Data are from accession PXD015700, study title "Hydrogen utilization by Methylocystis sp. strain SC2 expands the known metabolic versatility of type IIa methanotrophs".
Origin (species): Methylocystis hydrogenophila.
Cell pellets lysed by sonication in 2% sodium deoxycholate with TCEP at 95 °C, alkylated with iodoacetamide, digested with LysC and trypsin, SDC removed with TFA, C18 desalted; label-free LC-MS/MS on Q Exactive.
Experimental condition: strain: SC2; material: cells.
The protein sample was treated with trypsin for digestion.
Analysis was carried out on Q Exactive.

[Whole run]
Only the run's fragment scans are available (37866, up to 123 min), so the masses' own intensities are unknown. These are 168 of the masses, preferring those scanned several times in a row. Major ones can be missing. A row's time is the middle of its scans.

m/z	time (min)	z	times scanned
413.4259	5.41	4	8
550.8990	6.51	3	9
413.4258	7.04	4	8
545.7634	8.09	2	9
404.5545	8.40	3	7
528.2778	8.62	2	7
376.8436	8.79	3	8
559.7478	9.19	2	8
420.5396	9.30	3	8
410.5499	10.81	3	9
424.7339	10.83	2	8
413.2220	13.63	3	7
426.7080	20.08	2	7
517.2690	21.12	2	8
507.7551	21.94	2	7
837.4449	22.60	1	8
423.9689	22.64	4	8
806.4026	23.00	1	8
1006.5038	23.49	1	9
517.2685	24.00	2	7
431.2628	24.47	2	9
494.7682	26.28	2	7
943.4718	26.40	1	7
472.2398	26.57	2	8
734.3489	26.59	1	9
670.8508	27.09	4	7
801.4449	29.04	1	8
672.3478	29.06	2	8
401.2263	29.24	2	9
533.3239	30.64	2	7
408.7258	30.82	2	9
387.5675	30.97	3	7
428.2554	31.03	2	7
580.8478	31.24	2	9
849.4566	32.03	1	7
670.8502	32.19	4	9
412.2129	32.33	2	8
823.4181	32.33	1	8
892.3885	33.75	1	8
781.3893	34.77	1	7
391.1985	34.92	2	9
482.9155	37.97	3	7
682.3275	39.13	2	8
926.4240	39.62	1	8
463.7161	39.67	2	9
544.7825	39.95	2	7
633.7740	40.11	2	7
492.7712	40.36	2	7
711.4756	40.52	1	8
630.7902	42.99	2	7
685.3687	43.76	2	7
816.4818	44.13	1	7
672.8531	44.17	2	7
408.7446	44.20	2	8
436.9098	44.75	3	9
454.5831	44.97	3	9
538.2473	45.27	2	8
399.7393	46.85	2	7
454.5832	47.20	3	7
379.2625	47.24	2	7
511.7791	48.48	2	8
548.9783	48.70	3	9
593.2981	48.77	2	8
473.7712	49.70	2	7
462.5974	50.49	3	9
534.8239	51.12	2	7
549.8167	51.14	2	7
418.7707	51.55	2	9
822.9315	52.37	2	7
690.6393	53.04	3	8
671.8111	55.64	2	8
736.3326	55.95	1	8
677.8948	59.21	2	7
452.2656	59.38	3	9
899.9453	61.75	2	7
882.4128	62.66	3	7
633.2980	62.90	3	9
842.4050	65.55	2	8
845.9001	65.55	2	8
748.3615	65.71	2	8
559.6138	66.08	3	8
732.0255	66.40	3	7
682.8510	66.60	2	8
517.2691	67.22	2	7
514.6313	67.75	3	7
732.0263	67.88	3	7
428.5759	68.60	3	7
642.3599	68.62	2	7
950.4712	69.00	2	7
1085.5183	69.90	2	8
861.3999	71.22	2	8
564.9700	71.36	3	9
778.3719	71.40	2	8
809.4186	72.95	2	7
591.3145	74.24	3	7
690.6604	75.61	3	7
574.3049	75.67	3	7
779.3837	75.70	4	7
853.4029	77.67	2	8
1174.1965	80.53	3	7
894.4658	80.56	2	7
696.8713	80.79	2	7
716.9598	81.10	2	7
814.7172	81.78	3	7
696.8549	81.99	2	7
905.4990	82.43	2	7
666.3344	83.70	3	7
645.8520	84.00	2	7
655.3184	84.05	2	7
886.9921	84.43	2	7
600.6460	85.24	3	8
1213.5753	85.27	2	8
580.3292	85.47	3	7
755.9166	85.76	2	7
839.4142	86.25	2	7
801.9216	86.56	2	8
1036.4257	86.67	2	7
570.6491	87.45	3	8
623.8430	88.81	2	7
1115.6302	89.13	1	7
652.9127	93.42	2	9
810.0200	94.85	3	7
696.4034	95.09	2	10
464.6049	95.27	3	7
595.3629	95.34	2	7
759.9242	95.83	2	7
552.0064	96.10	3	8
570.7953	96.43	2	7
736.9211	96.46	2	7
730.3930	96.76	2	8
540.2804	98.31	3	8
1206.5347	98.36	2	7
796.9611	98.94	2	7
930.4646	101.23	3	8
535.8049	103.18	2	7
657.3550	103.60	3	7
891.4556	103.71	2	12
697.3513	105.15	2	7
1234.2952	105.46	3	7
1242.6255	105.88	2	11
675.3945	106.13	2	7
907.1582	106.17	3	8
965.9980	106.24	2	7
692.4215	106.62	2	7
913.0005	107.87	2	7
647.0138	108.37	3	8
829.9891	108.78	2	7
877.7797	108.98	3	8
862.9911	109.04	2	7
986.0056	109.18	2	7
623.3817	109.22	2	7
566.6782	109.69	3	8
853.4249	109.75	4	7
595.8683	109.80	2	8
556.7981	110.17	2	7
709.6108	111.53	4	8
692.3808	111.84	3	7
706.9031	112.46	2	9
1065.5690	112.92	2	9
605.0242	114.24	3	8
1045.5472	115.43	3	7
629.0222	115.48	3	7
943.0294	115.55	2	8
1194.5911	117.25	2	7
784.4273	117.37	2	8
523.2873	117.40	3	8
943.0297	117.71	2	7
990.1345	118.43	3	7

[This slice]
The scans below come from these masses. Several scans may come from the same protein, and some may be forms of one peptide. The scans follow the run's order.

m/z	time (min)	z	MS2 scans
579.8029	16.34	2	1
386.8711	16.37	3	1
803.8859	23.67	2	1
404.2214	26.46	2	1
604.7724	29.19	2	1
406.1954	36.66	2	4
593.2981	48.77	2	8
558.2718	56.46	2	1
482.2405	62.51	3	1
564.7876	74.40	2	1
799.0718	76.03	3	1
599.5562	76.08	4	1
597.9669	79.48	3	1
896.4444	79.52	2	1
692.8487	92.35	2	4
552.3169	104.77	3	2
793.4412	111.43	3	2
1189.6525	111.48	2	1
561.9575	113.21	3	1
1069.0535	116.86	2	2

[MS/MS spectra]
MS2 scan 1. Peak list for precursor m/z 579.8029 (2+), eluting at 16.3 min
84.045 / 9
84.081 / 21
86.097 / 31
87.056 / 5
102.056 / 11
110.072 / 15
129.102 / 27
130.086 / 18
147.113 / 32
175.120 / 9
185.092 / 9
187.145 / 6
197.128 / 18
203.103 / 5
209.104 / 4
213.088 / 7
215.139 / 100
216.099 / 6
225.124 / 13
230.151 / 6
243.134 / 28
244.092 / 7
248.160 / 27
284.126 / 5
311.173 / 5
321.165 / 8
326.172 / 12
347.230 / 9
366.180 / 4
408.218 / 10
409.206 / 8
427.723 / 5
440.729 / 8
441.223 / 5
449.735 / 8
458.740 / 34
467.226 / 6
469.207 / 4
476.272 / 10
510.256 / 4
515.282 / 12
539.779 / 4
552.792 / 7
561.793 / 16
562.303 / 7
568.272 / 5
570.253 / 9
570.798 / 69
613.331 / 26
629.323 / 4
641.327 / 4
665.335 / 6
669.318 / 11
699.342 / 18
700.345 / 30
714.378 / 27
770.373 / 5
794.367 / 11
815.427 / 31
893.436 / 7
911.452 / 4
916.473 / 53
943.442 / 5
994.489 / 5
Interpreted peaks:
147.11,y1 +K
248.16,y2 +T
347.23,y3 +V
476.27,y4 +E
613.33,y5 +H
714.38,y6 +T
815.43,y7 +T
408.22,y7++
916.47,y8 +T
458.74,y8++
515.28,y9++ +L
243.13,b2 +EL
911.45,b8
129.10,y1-H2O
130.09,y1-NH3
230.15,y2-H2O
449.74,y8-H2O++
225.12,b2-H2O
326.17,b3-H2O
794.37,b7-H2O
893.44,b8-H2O
994.49,b9-H2O
102.06,a1
215.14,a2
570.80,precursor-H2O++
185.09,TT-H2O internal
203.10,TT internal
366.18,HEV internal
467.23,THEV internal
469.21,TTHE internal
84.05,immonium E-H2O
84.08,immonium K-NH3
86.10,immonium L/I
110.07,immonium H
Sequences that fit:
- ELTTTHEVTK (99%)

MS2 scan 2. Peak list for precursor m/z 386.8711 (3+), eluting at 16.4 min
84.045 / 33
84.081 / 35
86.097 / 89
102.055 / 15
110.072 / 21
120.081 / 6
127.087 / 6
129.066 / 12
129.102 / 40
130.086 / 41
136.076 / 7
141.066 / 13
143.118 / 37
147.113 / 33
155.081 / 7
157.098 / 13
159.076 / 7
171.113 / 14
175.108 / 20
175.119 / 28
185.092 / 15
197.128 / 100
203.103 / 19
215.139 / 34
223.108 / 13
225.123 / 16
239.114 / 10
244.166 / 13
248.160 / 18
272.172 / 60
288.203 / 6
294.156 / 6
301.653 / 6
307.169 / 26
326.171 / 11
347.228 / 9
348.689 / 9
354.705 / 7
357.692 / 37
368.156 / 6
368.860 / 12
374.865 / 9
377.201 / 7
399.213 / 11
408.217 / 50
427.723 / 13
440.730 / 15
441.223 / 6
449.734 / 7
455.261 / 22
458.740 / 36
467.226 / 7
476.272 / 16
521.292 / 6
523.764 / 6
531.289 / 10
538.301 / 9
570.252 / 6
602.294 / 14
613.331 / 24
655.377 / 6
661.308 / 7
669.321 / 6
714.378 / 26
Same neutral mass as scan 1, in a different charge state and at about the same time. The peaks in common include scan 1's y1, y2, y3, y4, y5, y6, y7++ and y8++.
Interpreted peaks:
147.11,y1 +K
248.16,y2 +T
347.23,y3 +V
476.27,y4 +E
613.33,y5 +H
307.17,y5++
714.38,y6 +T
357.69,y6++
408.22,y7++ +T
458.74,y8++ +T
129.10,y1-H2O
130.09,y1-NH3
348.69,y6-H2O++
399.21,y7-H2O++
449.73,y8-H2O++
225.12,b2-H2O
326.17,b3-H2O
102.06,a1
215.14,a2
175.11,TT-CO internal
185.09,TT-H2O internal
203.10,TT internal
239.11,TH internal
368.16,THE internal
467.23,THEV internal
84.05,immonium E-H2O
84.08,immonium K-NH3
86.10,immonium L/I
110.07,immonium H
Sequences that fit:
- ELTTTHEVTK (99%)

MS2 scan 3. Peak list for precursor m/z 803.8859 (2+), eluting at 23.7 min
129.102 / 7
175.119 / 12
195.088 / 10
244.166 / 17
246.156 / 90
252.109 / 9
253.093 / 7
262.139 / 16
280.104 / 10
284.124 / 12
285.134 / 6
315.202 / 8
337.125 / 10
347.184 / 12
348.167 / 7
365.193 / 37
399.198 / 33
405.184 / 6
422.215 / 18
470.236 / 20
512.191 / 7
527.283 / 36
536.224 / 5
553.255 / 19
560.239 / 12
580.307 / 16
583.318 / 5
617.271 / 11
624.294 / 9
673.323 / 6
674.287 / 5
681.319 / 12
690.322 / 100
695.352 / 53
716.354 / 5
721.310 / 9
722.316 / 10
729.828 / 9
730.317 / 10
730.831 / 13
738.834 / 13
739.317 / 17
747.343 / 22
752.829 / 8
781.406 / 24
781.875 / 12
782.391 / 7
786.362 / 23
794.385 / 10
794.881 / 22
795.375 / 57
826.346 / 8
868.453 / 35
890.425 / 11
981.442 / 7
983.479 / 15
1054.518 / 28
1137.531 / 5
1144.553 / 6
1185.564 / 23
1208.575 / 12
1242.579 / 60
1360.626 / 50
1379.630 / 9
Interpreted peaks:
262.14,y2 +DK
399.20,y3 +H
470.24,y4 +A
583.32,y5 +L
1054.52,y10
1185.56,y11 +M
1242.58,y12 +G
1379.63,y13 +H
690.32,y13++
747.34,y14++ +N
365.19,b3 +INH
422.22,b4 +G
553.26,b5 +M
826.35,b8 +SDA
1137.53,b11 +PTL
1208.58,b12 +A
673.32,b13++ +H
730.83,b14++ +D
129.10,y1-H2O
681.32,y13-H2O++
738.83,y14-NH3++
347.18,b3-H2O
348.17,b3-NH3
405.18,b4-NH3
536.22,b5-NH3
722.32,b14-NH3++
794.88,precursor-H2O++
795.38,precursor-NH3++
195.09,HG internal
252.11,NH internal
253.09,HD internal
284.12,DAP internal
Sequences that fit:
- INHGMSDAPTLAHDK (99%)

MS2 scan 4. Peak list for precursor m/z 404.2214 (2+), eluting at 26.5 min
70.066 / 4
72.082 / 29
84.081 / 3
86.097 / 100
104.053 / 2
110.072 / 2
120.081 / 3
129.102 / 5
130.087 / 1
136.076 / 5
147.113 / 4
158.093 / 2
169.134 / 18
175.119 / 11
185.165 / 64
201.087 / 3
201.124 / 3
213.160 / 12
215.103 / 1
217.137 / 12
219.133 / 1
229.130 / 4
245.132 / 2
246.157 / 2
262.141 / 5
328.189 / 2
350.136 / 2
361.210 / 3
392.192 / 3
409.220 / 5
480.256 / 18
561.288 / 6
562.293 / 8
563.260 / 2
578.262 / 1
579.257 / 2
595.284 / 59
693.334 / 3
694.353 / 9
Interpreted peaks:
175.12,y1 +R
246.16,y2 +A
409.22,y3 +Y
480.26,y4 +A
595.28,y5 +D
694.35,y6 +V
213.16,b2 +LV
328.19,b3 +D
562.29,b5 +AY
158.09,y1-NH3
229.13,y2-NH3
392.19,y3-NH3
578.26,y5-NH3
185.17,a2
215.10,VD internal
350.14,DAY internal
72.08,immonium V
86.10,immonium L/I
136.08,immonium Y
Sequences that fit:
- LVDAYAR (99%)

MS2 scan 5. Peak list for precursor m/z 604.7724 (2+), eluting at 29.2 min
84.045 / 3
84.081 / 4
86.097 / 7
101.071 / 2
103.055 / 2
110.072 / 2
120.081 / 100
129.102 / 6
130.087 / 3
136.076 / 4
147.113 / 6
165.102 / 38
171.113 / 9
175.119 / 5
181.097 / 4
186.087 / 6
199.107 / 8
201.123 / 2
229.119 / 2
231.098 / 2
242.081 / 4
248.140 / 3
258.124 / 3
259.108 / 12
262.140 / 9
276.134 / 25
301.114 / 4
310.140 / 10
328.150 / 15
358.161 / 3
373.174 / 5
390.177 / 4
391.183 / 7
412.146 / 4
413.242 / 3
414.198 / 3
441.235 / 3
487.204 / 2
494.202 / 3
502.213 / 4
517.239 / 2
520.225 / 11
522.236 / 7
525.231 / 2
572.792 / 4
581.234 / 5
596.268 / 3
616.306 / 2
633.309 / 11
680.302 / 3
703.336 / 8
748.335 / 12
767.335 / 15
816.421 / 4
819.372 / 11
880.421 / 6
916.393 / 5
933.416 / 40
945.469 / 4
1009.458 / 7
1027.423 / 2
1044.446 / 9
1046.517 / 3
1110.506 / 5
Interpreted peaks:
147.11,y1 +K
262.14,y2 +D
391.18,y3 +E
520.23,y4 +E
633.31,y5 +I
748.34,y6 +D
819.37,y7 +A
933.42,y8 +N
276.13,b2 +FQ
390.18,b3 +N
129.10,y1-H2O
130.09,y1-NH3
373.17,y3-H2O
502.21,y4-H2O
916.39,y8-NH3
522.24,y9-H2O++
258.12,b2-H2O
259.11,b2-NH3
248.14,a2
186.09,NA internal
201.12,DI-CO internal
229.12,DI internal
301.11,NAD internal
358.16,DIE internal
414.20,NADI internal
487.20,DIEE internal
84.05,immonium E-H2O
84.08,immonium K-NH3
86.10,immonium L/I
101.07,immonium Q
120.08,immonium F
Sequences that fit:
- FQNADIEEDK (99%)

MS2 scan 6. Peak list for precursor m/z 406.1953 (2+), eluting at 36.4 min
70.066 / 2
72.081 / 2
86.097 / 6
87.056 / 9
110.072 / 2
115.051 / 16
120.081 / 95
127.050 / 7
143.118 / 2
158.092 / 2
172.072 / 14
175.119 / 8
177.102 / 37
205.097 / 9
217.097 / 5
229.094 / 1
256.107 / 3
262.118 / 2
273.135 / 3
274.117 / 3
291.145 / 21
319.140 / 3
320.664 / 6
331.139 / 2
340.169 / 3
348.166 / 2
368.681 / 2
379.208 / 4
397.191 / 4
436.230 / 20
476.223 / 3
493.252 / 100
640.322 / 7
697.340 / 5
Interpreted peaks:
175.12,y1 +R
379.21,y3 +GF
436.23,y4 +G
493.25,y5 +G
640.32,y6 +F
320.66,y6++
697.34,y7 +G
115.05,b2 +GG
172.07,b3 +G
319.14,b4 +F
158.09,y1-NH3
476.22,y5-NH3
87.06,a2
291.15,a4
397.19,precursor-H2O++
177.10,GF-CO internal
205.10,GF internal
262.12,GGF internal
120.08,immonium F
Sequences that fit:
- GGGFGGGFR (99%)

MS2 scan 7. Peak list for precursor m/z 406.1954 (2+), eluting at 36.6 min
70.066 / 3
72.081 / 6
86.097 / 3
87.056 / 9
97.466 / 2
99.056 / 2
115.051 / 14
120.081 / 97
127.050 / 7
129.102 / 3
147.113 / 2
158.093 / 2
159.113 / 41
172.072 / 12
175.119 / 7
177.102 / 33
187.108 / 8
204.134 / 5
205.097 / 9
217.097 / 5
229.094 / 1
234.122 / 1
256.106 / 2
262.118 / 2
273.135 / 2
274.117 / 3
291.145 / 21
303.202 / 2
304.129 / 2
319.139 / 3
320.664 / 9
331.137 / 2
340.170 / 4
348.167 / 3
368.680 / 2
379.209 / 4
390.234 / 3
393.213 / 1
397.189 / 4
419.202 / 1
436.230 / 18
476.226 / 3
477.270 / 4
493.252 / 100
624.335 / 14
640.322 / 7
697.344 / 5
Same precursor as scan 6 and at about the same time. Recurring here: scan 6's b4, y1, y3, y4, y5, y6, y6++ and y7.
Interpreted peaks:
175.12,y1 +R
379.21,y3 +GF
436.23,y4 +G
493.25,y5 +G
640.32,y6 +F
320.66,y6++
697.34,y7 +G
115.05,b2 +GG
172.07,b3 +G
319.14,b4 +F
158.09,y1-NH3
419.20,y4-NH3
476.23,y5-NH3
87.06,a2
291.15,a4
397.19,precursor-H2O++
177.10,GF-CO internal
205.10,GF internal
262.12,GGF internal
120.08,immonium F
Sequences that fit:
- GGGFGGGFR (99%)

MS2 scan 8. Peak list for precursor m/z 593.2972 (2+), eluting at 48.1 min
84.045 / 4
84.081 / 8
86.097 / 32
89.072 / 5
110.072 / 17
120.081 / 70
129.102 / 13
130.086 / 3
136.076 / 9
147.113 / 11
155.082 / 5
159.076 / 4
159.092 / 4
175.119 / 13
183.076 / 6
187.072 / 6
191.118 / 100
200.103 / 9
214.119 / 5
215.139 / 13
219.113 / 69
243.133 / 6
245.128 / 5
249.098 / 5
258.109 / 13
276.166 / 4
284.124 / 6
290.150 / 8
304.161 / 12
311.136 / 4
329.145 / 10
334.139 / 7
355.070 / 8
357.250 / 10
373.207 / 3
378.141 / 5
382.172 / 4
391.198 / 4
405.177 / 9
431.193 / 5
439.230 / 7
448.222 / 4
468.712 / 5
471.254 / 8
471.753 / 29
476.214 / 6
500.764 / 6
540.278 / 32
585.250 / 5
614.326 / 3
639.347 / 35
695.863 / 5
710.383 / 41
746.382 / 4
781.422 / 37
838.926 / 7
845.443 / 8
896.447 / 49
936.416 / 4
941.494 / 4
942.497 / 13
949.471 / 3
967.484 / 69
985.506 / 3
Interpreted peaks:
175.12,y1 +R
276.17,y2 +T
439.23,y3 +Y
540.28,y4 +T
639.35,y5 +V
710.38,y6 +A
781.42,y7 +A
896.45,y8 +D
967.48,y9 +A
219.11,b2 +AF
290.15,b3 +A
405.18,b4 +D
476.21,b5 +A
949.47,y9-H2O
191.12,a2
448.22,a5
159.08,AD-CO internal
187.07,AD internal
258.11,ADA internal
329.15,ADAA internal
334.14,FAD internal
120.08,immonium F
136.08,immonium Y
Sequences that fit:
- AFADAAVTYTR (99%)

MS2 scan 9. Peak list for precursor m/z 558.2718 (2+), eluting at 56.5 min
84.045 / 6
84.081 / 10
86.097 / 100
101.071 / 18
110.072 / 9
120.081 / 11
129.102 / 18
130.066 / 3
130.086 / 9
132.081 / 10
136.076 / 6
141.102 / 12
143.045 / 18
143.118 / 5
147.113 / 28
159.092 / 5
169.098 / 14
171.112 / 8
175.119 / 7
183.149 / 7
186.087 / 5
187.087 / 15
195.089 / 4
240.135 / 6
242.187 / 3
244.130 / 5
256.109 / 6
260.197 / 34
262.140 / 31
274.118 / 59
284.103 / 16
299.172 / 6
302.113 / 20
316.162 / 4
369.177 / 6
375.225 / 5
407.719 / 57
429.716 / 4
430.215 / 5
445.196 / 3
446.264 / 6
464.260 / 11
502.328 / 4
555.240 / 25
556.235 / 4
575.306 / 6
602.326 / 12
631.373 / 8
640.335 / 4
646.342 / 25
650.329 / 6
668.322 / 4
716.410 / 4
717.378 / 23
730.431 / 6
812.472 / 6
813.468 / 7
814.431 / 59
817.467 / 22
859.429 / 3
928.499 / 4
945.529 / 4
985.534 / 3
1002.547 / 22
Interpreted peaks:
147.11,y1 +K
260.20,y2 +L
375.23,y3 +D
446.26,y4 +A
575.31,y5 +E
646.34,y6 +A
717.38,y7 +A
814.43,y8 +P
407.72,y8++
302.11,b2 +DW
129.10,y1-H2O
130.09,y1-NH3
242.19,y2-H2O
284.10,b2-H2O
274.12,a2
141.10,PA-CO internal
169.10,PA internal
240.14,PAA internal
369.18,PAAE internal
555.24,PAAEAD internal
84.05,immonium E-H2O
84.08,immonium K-NH3
86.10,immonium L/I
159.09,immonium W
Sequences that fit:
- DWPAAEADLK (99%)

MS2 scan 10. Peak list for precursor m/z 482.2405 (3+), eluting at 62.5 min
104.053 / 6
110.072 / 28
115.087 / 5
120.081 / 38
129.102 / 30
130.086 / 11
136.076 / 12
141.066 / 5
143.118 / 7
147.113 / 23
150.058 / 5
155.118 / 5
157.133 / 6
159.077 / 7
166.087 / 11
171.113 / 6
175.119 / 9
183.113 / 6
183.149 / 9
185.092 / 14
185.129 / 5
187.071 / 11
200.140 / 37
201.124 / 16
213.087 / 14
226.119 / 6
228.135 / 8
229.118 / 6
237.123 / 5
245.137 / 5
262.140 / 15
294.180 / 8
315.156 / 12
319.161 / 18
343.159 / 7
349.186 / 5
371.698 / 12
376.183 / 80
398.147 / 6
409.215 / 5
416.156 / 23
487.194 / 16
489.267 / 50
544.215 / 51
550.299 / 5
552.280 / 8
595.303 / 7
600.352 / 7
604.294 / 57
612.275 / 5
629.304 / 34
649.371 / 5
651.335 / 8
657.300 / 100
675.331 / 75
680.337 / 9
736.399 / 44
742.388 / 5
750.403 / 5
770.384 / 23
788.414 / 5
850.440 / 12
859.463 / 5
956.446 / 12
Interpreted peaks:
147.11,y1 +K
262.14,y2 +D
319.16,y3 +G
376.18,y4 +G
489.27,y5 +L
245.14,y5++
604.29,y6 +D
675.33,y7 +A
788.41,y8 +I
416.16,b3 +DYH
487.19,b4 +A
544.22,b5 +G
657.30,b6 +L
770.38,b7 +I
956.45,b9 +AD
129.10,y1-H2O
130.09,y1-NH3
398.15,b3-H2O
629.30,a6
742.39,a7
143.12,GL-CO internal
157.13,IA-CO internal
159.08,AD-CO internal
171.11,GL internal
185.13,IA internal
187.07,AD internal
201.12,DL-CO internal
228.14,LGG internal
229.12,DL internal
343.16,DLGG internal
110.07,immonium H
136.08,immonium Y
Sequences that fit:
- DYHAGLIADLGGDK (99%)

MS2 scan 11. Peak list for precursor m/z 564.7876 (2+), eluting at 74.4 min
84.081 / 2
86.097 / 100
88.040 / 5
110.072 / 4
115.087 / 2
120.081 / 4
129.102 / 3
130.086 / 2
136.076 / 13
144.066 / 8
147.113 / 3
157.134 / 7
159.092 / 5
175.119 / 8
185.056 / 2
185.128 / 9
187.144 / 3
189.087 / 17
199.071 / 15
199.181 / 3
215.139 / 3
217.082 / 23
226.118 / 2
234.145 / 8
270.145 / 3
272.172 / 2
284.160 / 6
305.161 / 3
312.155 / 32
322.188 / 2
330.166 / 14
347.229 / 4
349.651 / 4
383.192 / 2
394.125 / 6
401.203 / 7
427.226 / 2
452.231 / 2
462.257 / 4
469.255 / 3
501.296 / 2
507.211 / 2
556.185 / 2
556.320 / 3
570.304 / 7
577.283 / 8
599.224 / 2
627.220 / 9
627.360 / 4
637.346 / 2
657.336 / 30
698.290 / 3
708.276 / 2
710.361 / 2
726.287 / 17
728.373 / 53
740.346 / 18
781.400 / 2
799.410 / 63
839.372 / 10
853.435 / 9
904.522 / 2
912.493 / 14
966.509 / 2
Interpreted peaks:
175.12,y1 +R
322.19,y2 +F
469.26,y3 +F
570.30,y4 +T
657.34,y5 +S
728.37,y6 +A
799.41,y7 +A
912.49,y8 +L
217.08,b2 +DT
330.17,b3 +L
401.20,b4 +A
305.16,y2-NH3
452.23,y3-NH3
710.36,y6-H2O
781.40,y7-H2O
199.07,b2-H2O
312.16,b3-H2O
383.19,b4-H2O
88.04,a1
189.09,a2
157.13,LA-CO internal
185.13,LA internal
187.14,TL-CO internal
215.14,TL internal
86.10,immonium L/I
120.08,immonium F
Sequences that fit:
- DTLAASTFFR (99%)

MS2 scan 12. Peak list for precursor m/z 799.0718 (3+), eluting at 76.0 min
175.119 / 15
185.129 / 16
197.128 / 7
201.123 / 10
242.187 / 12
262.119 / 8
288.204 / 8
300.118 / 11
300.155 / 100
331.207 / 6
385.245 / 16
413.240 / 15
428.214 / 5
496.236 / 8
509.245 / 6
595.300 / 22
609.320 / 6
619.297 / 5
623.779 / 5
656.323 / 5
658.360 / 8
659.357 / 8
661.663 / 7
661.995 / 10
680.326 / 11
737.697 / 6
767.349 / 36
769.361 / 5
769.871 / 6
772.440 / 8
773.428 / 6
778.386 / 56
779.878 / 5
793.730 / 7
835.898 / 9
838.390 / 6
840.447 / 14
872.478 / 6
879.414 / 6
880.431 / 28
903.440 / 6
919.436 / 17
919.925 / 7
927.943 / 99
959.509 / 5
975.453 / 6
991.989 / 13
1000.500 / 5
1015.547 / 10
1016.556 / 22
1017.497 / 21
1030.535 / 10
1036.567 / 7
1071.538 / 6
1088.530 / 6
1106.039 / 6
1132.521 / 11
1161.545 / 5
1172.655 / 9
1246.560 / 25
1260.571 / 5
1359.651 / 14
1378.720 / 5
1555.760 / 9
Interpreted peaks:
175.12,y1 +R
595.30,y4 +AYW
767.35,y6 +GD
880.43,y7 +L
1017.50,y8 +H
509.25,y8++
1132.52,y9 +D
1246.56,y10 +N
623.78,y10++
1359.65,y11 +I
680.33,y11++
1555.76,y13 +PV
778.39,y13++
835.90,y14++ +D
879.41,y15++ +S
927.94,y16++ +P
991.99,y17++ +K
1106.04,y19++ +DL
737.70,y19+++
185.13,b2 +AI
300.16,b3 +D
413.24,b4 +L
840.45,b8
1036.57,b10 +PV
1378.72,b13 +IND
769.87,y13-NH3++
919.44,y16-NH3++
385.25,a4
197.13,PV internal
242.19,LK internal
300.12,PSD internal
428.21,KPSD internal
609.32,PSDPVI internal
Sequences that fit:
- AIDLKPSDPVINDHLGDAYWR (99%)

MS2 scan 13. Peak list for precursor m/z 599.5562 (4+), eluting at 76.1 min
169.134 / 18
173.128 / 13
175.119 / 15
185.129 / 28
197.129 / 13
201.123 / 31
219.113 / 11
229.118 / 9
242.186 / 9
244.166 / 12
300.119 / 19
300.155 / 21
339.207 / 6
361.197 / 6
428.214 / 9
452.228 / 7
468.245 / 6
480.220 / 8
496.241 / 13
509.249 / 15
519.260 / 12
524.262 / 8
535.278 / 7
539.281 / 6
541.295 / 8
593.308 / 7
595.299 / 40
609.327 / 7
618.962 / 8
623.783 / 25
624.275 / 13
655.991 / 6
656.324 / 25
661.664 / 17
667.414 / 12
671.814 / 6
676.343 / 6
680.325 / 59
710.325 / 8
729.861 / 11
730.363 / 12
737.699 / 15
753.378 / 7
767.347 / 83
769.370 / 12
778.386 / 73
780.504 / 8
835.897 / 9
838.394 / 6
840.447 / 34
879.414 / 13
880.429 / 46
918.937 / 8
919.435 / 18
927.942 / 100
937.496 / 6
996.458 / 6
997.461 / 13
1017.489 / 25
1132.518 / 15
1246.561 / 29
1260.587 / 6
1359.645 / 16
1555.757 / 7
The same neutral mass as scan 12, in a different charge state and at about the same time. The peaks in common include scan 12's y11, y11++, y13, y13++, y14++, y15++, y16++ and y19+++.
Interpreted peaks:
175.12,y1 +R
361.20,y2 +W
524.26,y3 +Y
595.30,y4 +A
710.33,y5 +D
767.35,y6 +G
880.43,y7 +L
1017.49,y8 +H
509.25,y8++
1132.52,y9 +D
1246.56,y10 +N
623.78,y10++
1359.65,y11 +I
680.33,y11++
729.86,y12++ +V
1555.76,y13 +P
778.39,y13++
519.26,y13+++
835.90,y14++ +D
879.41,y15++ +S
927.94,y16++ +P
618.96,y16+++
661.66,y17+++ +K
737.70,y19+++ +DL
185.13,b2 +AI
300.16,b3 +D
840.45,b8
937.50,b9 +P
671.81,y11-NH3++
918.94,y16-H2O++
919.44,y16-NH3++
169.13,PV-CO internal
197.13,PV internal
201.12,ID-CO internal
229.12,ID internal
242.19,LK internal
300.12,PSD internal
428.21,KPSD internal
480.22,INDH internal
496.24,PSDPV internal
539.28,PVIND internal
609.33,PSDPVI internal
676.34,PVINDH internal
730.36,y12++ isotope
Sequences that fit:
- AIDLKPSDPVINDHLGDAYWR (99%)

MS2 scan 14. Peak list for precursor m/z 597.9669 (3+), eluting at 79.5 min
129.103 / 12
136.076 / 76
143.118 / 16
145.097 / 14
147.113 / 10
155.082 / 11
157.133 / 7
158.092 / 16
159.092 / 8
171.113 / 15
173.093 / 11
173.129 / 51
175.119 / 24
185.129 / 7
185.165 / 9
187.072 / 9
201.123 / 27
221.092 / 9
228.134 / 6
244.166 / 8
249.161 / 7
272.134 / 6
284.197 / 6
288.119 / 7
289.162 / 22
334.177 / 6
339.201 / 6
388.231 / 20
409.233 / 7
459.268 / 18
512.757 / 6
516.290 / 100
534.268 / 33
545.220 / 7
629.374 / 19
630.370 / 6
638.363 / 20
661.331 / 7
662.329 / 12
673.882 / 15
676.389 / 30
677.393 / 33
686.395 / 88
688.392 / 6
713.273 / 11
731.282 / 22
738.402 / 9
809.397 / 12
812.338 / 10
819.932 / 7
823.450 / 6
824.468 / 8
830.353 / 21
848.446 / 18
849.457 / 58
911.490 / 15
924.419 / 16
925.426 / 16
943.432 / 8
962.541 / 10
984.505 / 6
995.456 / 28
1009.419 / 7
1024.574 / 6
Interpreted peaks:
175.12,y1 +R
289.16,y3 +GG
388.23,y4 +V
459.27,y5 +A
516.29,y6 +G
629.37,y7 +L
686.40,y8 +G
849.46,y9 +Y
962.54,y10 +L
173.09,b2 +TA
288.12,b3 +D
545.22,b6 +EGA
731.28,b8 +GE
830.35,b9 +V
943.43,b10 +L
158.09,y1-NH3
272.13,y3-NH3
155.08,b2-H2O
713.27,b8-H2O
812.34,b9-H2O
925.43,b10-H2O
145.10,a2
143.12,GL-CO internal
171.11,GL internal
187.07,AD internal
221.09,YG internal
228.13,GLG internal
334.18,LYG internal
136.08,immonium Y
Sequences that fit:
- TADEGAGEVLYGLGAVGGR (99%)

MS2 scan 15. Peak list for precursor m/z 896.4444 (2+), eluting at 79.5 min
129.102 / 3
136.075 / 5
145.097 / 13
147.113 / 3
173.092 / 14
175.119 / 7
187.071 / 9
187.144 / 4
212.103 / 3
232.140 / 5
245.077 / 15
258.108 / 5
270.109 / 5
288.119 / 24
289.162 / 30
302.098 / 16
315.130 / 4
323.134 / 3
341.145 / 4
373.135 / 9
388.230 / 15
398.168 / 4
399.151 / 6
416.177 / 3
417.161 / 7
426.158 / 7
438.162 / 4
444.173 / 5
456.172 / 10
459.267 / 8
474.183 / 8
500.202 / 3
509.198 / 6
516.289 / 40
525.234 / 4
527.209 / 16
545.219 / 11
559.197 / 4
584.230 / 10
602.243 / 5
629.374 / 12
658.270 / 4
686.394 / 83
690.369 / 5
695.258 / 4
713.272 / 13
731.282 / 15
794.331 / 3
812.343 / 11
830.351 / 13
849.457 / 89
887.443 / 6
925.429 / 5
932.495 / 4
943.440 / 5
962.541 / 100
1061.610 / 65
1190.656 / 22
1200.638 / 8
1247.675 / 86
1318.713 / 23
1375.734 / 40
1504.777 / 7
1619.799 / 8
Same neutral mass as scan 14, in a different charge state and at about the same time. Recurring here: scan 14's y3, y4, y5, y6, y7, y8, y9 and y10.
Interpreted peaks:
175.12,y1 +R
232.14,y2 +G
289.16,y3 +G
388.23,y4 +V
459.27,y5 +A
516.29,y6 +G
629.37,y7 +L
686.39,y8 +G
849.46,y9 +Y
962.54,y10 +L
1061.61,y11 +V
1190.66,y12 +E
1247.68,y13 +G
1318.71,y14 +A
1375.73,y15 +G
1504.78,y16 +E
1619.80,y17 +D
173.09,b2 +TA
288.12,b3 +D
417.16,b4 +E
474.18,b5 +G
545.22,b6 +A
602.24,b7 +G
731.28,b8 +E
830.35,b9 +V
943.44,b10 +L
270.11,b3-H2O
399.15,b4-H2O
456.17,b5-H2O
527.21,b6-H2O
584.23,b7-H2O
713.27,b8-H2O
812.34,b9-H2O
925.43,b10-H2O
145.10,a2
887.44,precursor-H2O++
187.07,AD internal
245.08,DE internal
258.11,EGA internal
302.10,DEG internal
315.13,EGAG internal
373.14,ADEG internal
136.08,immonium Y
Sequences that fit:
- TADEGAGEVLYGLGAVGGR (99%)

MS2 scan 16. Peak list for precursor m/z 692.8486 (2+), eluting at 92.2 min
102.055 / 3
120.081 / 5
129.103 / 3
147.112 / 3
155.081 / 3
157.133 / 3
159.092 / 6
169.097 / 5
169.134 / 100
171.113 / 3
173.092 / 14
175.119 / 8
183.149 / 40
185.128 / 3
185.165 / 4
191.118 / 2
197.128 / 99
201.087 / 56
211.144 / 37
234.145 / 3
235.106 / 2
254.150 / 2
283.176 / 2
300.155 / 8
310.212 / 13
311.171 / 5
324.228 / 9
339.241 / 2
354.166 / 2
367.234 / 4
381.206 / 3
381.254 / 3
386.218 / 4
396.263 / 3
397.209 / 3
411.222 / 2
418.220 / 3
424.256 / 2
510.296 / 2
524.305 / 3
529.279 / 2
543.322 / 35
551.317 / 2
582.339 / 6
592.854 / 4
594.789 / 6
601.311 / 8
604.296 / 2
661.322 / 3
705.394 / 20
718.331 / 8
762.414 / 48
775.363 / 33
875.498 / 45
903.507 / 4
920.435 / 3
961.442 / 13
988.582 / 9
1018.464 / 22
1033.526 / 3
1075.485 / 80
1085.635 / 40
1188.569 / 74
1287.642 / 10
Interpreted peaks:
175.12,y1 +R
418.22,y3 +GW
604.30,y4 +W
661.32,y5 +G
775.36,y7 +GG
961.44,y8 +W
1018.46,y9 +G
1075.49,y10 +G
1188.57,y11 +I
594.79,y11++
1287.64,y12 +V
197.13,b2 +PV
310.21,b3 +I
367.23,b4 +G
424.26,b5 +G
169.13,a2
339.24,a4
396.26,a5
171.11,IG internal
159.09,immonium W
Sequences that fit:
- PVIGGWGGGWGWR (99%)

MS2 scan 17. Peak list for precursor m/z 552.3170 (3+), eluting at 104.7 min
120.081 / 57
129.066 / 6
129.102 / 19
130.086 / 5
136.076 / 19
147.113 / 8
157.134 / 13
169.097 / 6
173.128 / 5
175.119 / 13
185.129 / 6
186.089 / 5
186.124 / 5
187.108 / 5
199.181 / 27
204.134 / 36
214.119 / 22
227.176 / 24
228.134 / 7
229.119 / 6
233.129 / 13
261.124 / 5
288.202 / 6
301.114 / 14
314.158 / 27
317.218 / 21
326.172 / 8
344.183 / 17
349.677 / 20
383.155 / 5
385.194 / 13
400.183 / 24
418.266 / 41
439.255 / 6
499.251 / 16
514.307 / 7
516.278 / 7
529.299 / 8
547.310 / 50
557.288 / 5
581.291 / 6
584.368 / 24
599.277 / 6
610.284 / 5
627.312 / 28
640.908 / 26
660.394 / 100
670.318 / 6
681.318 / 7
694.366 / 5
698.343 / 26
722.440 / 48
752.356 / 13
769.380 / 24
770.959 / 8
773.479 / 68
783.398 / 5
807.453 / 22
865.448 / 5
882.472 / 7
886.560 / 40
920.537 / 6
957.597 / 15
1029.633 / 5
Interpreted peaks:
147.11,y1 +K
204.13,y2 +G
317.22,y3 +L
418.27,y4 +T
547.31,y5 +E
660.39,y6 +L
773.48,y7 +L
886.56,y8 +L
957.60,y9 +A
214.12,b2 +VN
400.18,b4 +AD
499.25,b5 +V
627.31,b6 +Q
698.34,b7 +A
769.38,b8 +A
882.47,b9 +L
129.10,y1-H2O
130.09,y1-NH3
187.11,y2-NH3
529.30,y5-H2O
383.16,b4-NH3
610.28,b6-NH3
681.32,b7-NH3
752.36,b8-NH3
865.45,b9-NH3
186.12,a2
157.13,AL-CO internal
185.13,AL internal
186.09,NA internal
199.18,LL-CO internal
227.18,LL internal
228.13,VQ internal
301.11,NAD internal
326.17,LET-H2O internal
344.18,LET internal
Sequences that fit:
- VNADVQAALLLETLGK (60%)
- VNADVQAALILETIGK (35%)
These differ only by I and L, which have the same mass.

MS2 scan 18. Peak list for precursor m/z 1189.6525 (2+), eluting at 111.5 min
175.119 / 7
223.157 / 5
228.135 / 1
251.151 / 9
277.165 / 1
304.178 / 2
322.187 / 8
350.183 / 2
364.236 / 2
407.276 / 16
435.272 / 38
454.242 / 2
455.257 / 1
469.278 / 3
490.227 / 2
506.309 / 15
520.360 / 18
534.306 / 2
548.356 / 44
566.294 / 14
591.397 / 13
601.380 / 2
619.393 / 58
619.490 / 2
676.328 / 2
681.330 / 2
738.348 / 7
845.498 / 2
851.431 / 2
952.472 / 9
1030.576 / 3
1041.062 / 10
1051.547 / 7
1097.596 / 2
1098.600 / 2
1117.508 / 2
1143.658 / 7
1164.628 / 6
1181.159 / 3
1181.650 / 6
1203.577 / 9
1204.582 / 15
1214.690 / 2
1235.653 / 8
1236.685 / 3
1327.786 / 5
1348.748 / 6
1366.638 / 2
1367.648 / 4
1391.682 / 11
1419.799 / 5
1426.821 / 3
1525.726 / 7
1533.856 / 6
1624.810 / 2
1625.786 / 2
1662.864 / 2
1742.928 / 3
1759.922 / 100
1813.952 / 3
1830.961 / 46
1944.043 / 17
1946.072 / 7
Interpreted peaks:
175.12,y1 +R
566.29,y4 +VYE
681.33,y5 +D
738.35,y6 +G
851.43,y7 +L
952.47,y8 +T
1051.55,y9 +V
1164.63,y10 +I
1235.65,y11 +A
1348.75,y12 +L
1419.80,y13 +A
1533.86,y14 +N
1662.86,y15 +E
1759.92,y16 +P
1830.96,y17 +A
1944.04,y18 +L
1041.06,y19++ +H
1097.60,y20++ +L
435.27,b4
548.36,b5 +L
619.39,b6 +A
845.50,b8 +PE
1030.58,b10 +NA
1143.66,b11 +L
1214.69,b12 +A
1327.79,b13 +I
1426.82,b14 +V
1742.93,y16-NH3
1813.95,y17-NH3
601.38,b6-H2O
407.28,a4
520.36,a5
591.40,a6
1181.16,precursor-NH3++
223.16,LH-CO internal
251.15,LH internal
322.19,ALH internal
364.24,LHL internal
1181.65,precursor-NH3++ isotope
Sequences that fit:
- LALHLAPENALAIVTLGDVYER (99%)

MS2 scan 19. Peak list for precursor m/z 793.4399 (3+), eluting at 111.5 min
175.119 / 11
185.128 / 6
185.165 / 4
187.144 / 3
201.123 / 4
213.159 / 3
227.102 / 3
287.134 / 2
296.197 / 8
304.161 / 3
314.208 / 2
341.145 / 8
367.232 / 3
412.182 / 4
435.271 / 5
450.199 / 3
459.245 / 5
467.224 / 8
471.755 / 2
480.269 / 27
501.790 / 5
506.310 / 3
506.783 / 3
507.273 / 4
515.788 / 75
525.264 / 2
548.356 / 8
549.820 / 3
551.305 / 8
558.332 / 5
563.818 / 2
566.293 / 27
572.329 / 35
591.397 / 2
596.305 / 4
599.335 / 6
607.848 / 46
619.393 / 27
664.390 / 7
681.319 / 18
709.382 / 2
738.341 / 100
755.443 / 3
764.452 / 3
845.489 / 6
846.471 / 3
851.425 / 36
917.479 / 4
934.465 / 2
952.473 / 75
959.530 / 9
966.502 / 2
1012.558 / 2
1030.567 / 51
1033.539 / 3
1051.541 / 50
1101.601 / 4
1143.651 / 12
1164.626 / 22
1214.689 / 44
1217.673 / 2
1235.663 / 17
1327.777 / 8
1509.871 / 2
The same neutral mass as scan 18, in a different charge state and at about the same time. Recurring here: that scan's y4, y5, y6, y7, y8, y9, y10 and y11.
Interpreted peaks:
175.12,y1 +R
304.16,y2 +E
467.22,y3 +Y
566.29,y4 +V
681.32,y5 +D
738.34,y6 +G
851.43,y7 +L
952.47,y8 +T
1051.54,y9 +V
1164.63,y10 +I
1235.66,y11 +A
185.13,b2 +LA
435.27,b4 +LH
548.36,b5 +L
619.39,b6 +A
845.49,b8 +PE
959.53,b9 +N
480.27,b9++
1030.57,b10 +A
515.79,b10++
1143.65,b11 +L
572.33,b11++
1214.69,b12 +A
607.85,b12++
1327.78,b13 +I
664.39,b13++
764.45,b15++ +VT
287.13,y2-NH3
450.20,y3-NH3
934.47,y8-H2O
1033.54,y9-H2O
471.76,b9-NH3++
1012.56,b10-H2O
506.78,b10-H2O++
507.27,b10-NH3++
563.82,b11-NH3++
599.34,b12-NH3++
1509.87,b15-H2O
755.44,b15-H2O++
591.40,a6
185.17,IV-CO internal
201.12,VT internal
213.16,IV internal
227.10,PE internal
296.20,IVT-H2O internal
314.21,IVT internal
341.15,PEN internal
412.18,APEN internal
525.26,PENAL internal
596.31,PENALA internal
Sequences that fit:
- LALHLAPENALAIVTLGDVYER (99%)

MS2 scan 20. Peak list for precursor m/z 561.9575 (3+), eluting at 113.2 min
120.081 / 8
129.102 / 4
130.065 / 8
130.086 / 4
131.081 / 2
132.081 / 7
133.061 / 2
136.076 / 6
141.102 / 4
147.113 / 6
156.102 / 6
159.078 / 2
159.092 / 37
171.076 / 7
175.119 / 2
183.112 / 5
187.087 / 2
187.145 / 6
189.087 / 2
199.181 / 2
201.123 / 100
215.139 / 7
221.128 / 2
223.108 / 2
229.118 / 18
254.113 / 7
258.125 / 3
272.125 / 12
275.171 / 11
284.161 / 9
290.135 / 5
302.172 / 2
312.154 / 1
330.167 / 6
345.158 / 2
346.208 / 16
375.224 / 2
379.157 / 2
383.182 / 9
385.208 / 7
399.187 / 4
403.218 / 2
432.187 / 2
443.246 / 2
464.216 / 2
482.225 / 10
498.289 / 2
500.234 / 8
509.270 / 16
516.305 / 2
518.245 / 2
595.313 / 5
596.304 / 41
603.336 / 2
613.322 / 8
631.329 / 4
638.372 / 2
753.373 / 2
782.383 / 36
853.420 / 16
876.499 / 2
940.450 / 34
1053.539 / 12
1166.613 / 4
Interpreted peaks:
147.11,y1 +K
275.17,y3 +GA
346.21,y4 +A
509.27,y5 +Y
596.30,y6 +S
782.38,y7 +W
853.42,y8 +A
940.45,y9 +S
1053.54,y10 +L
1166.61,y11 +L
229.12,b2 +DI
330.17,b3 +T
518.25,b5 +ST
631.33,b6 +L
129.10,y1-H2O
130.09,y1-NH3
383.18,y7-NH3++
312.15,b3-H2O
399.19,b4-H2O
500.23,b5-H2O
613.32,b6-H2O
201.12,a2
302.17,a3
603.34,a6
131.08,SA-CO internal
159.08,SA internal
171.08,TS-H2O internal
187.15,IT-CO internal
189.09,TS internal
215.14,IT internal
258.13,AW internal
272.13,TST-H2O internal
290.14,TST internal
345.16,SAW internal
403.22,ITST internal
432.19,SAWS internal
136.08,immonium Y
159.09,immonium W
Sequences that fit:
- DITSTLLSAWSYAGAK (99%)

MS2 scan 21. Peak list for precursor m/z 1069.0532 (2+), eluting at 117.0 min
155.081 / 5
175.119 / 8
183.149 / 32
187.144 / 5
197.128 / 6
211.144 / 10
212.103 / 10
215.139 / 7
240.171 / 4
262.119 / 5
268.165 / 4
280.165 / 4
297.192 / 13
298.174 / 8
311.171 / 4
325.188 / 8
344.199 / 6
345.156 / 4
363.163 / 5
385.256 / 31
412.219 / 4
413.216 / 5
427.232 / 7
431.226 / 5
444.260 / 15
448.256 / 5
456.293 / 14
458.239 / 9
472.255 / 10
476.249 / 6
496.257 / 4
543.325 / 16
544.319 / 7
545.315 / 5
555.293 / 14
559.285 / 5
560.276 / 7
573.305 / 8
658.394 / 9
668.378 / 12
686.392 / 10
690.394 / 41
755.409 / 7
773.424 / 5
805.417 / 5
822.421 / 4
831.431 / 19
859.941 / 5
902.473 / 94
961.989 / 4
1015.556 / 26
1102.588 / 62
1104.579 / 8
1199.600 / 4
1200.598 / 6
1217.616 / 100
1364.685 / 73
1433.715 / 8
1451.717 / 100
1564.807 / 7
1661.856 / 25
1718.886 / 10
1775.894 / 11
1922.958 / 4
Interpreted peaks: no ion series assigned
Sequences that fit: no reliable match

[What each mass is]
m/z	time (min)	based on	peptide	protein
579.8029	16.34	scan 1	ELTTTHEVTK	NfeD-like C-terminal domain-containing protein (A0ABX6EIY3)
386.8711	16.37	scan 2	ELTTTHEVTK	NfeD-like C-terminal domain-containing protein (A0ABX6EIY3)
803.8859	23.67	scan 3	INHGMSDAPTLAHDK	Tetratricopeptide repeat protein (A0ABX6ENP2)
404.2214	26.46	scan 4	LVDAYAR	Tetratricopeptide repeat protein (A0ABX6ENP2)
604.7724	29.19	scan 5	FQNADIEEDK	NfeD-like C-terminal domain-containing protein (A0ABX6EIY3)
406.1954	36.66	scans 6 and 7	GGGFGGGFR	Uncharacterized protein (A0A3G8M2S8)
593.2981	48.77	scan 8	AFADAAVTYTR	Tetratricopeptide repeat protein (A0ABX6ENP2)
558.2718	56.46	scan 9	DWPAAEADLK	Tetratricopeptide repeat protein (A0ABX6ENP2)
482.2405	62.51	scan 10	DYHAGLIADLGGDK	Tetratricopeptide repeat protein (A0ABX6ENP2)
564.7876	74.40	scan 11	DTLAASTFFR	Tetratricopeptide repeat protein (A0ABX6ENP2)
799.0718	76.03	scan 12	AIDLKPSDPVINDHLGDAYWR	Tetratricopeptide repeat protein (A0ABX6ENP2)
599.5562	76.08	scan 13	AIDLKPSDPVINDHLGDAYWR	Tetratricopeptide repeat protein (A0ABX6ENP2)
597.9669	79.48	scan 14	TADEGAGEVLYGLGAVGGR	Tetratricopeptide repeat protein (A0ABX6ENP2)
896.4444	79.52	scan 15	TADEGAGEVLYGLGAVGGR	Tetratricopeptide repeat protein (A0ABX6ENP2)
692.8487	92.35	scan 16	PVIGGWGGGWGWR	Uncharacterized protein (A0A3G8M2S8)
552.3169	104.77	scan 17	VNADVQAALLLETLGK (I or L uncertain)	Tetratricopeptide repeat protein (A0ABX6ENP2)
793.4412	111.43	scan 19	LALHLAPENALAIVTLGDVYER	Tetratricopeptide repeat protein (A0ABX6ENP2)
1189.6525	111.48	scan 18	LALHLAPENALAIVTLGDVYER	Tetratricopeptide repeat protein (A0ABX6ENP2)
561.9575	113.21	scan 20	DITSTLLSAWSYAGAK	Tetratricopeptide repeat protein (A0ABX6ENP2)
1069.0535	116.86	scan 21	unknown	-

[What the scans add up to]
- Scans 1, 2 and 5: 2 peptides of NfeD-like C-terminal domain-containing protein (F7D13_10310, A0ABX6EIY3, Methylocystis rosea). These scans cover residues 81-90 and 98-107 of its 154 residues.
- Scans 3, 4, 8, 9, 10, 11, 12, 13, 14, 15, 17, 18, 19 and 20: 11 peptides of Tetratricopeptide repeat protein (F7D13_05225, A0ABX6ENP2, Methylocystis rosea). These scans cover residues 49-58, 135-150, 172-185, 205-211, 258-276, 289-310, 332-347, 381-391, 419-428, 499-519 and 550-564 of its 570 residues.
- Scans 6, 7 and 16: 2 peptides of Uncharacterized protein (EHO51_04060, A0A3G8M2S8, Methylocystis rosea). These scans cover residues 79-87 and 130-142 of its 216 residues.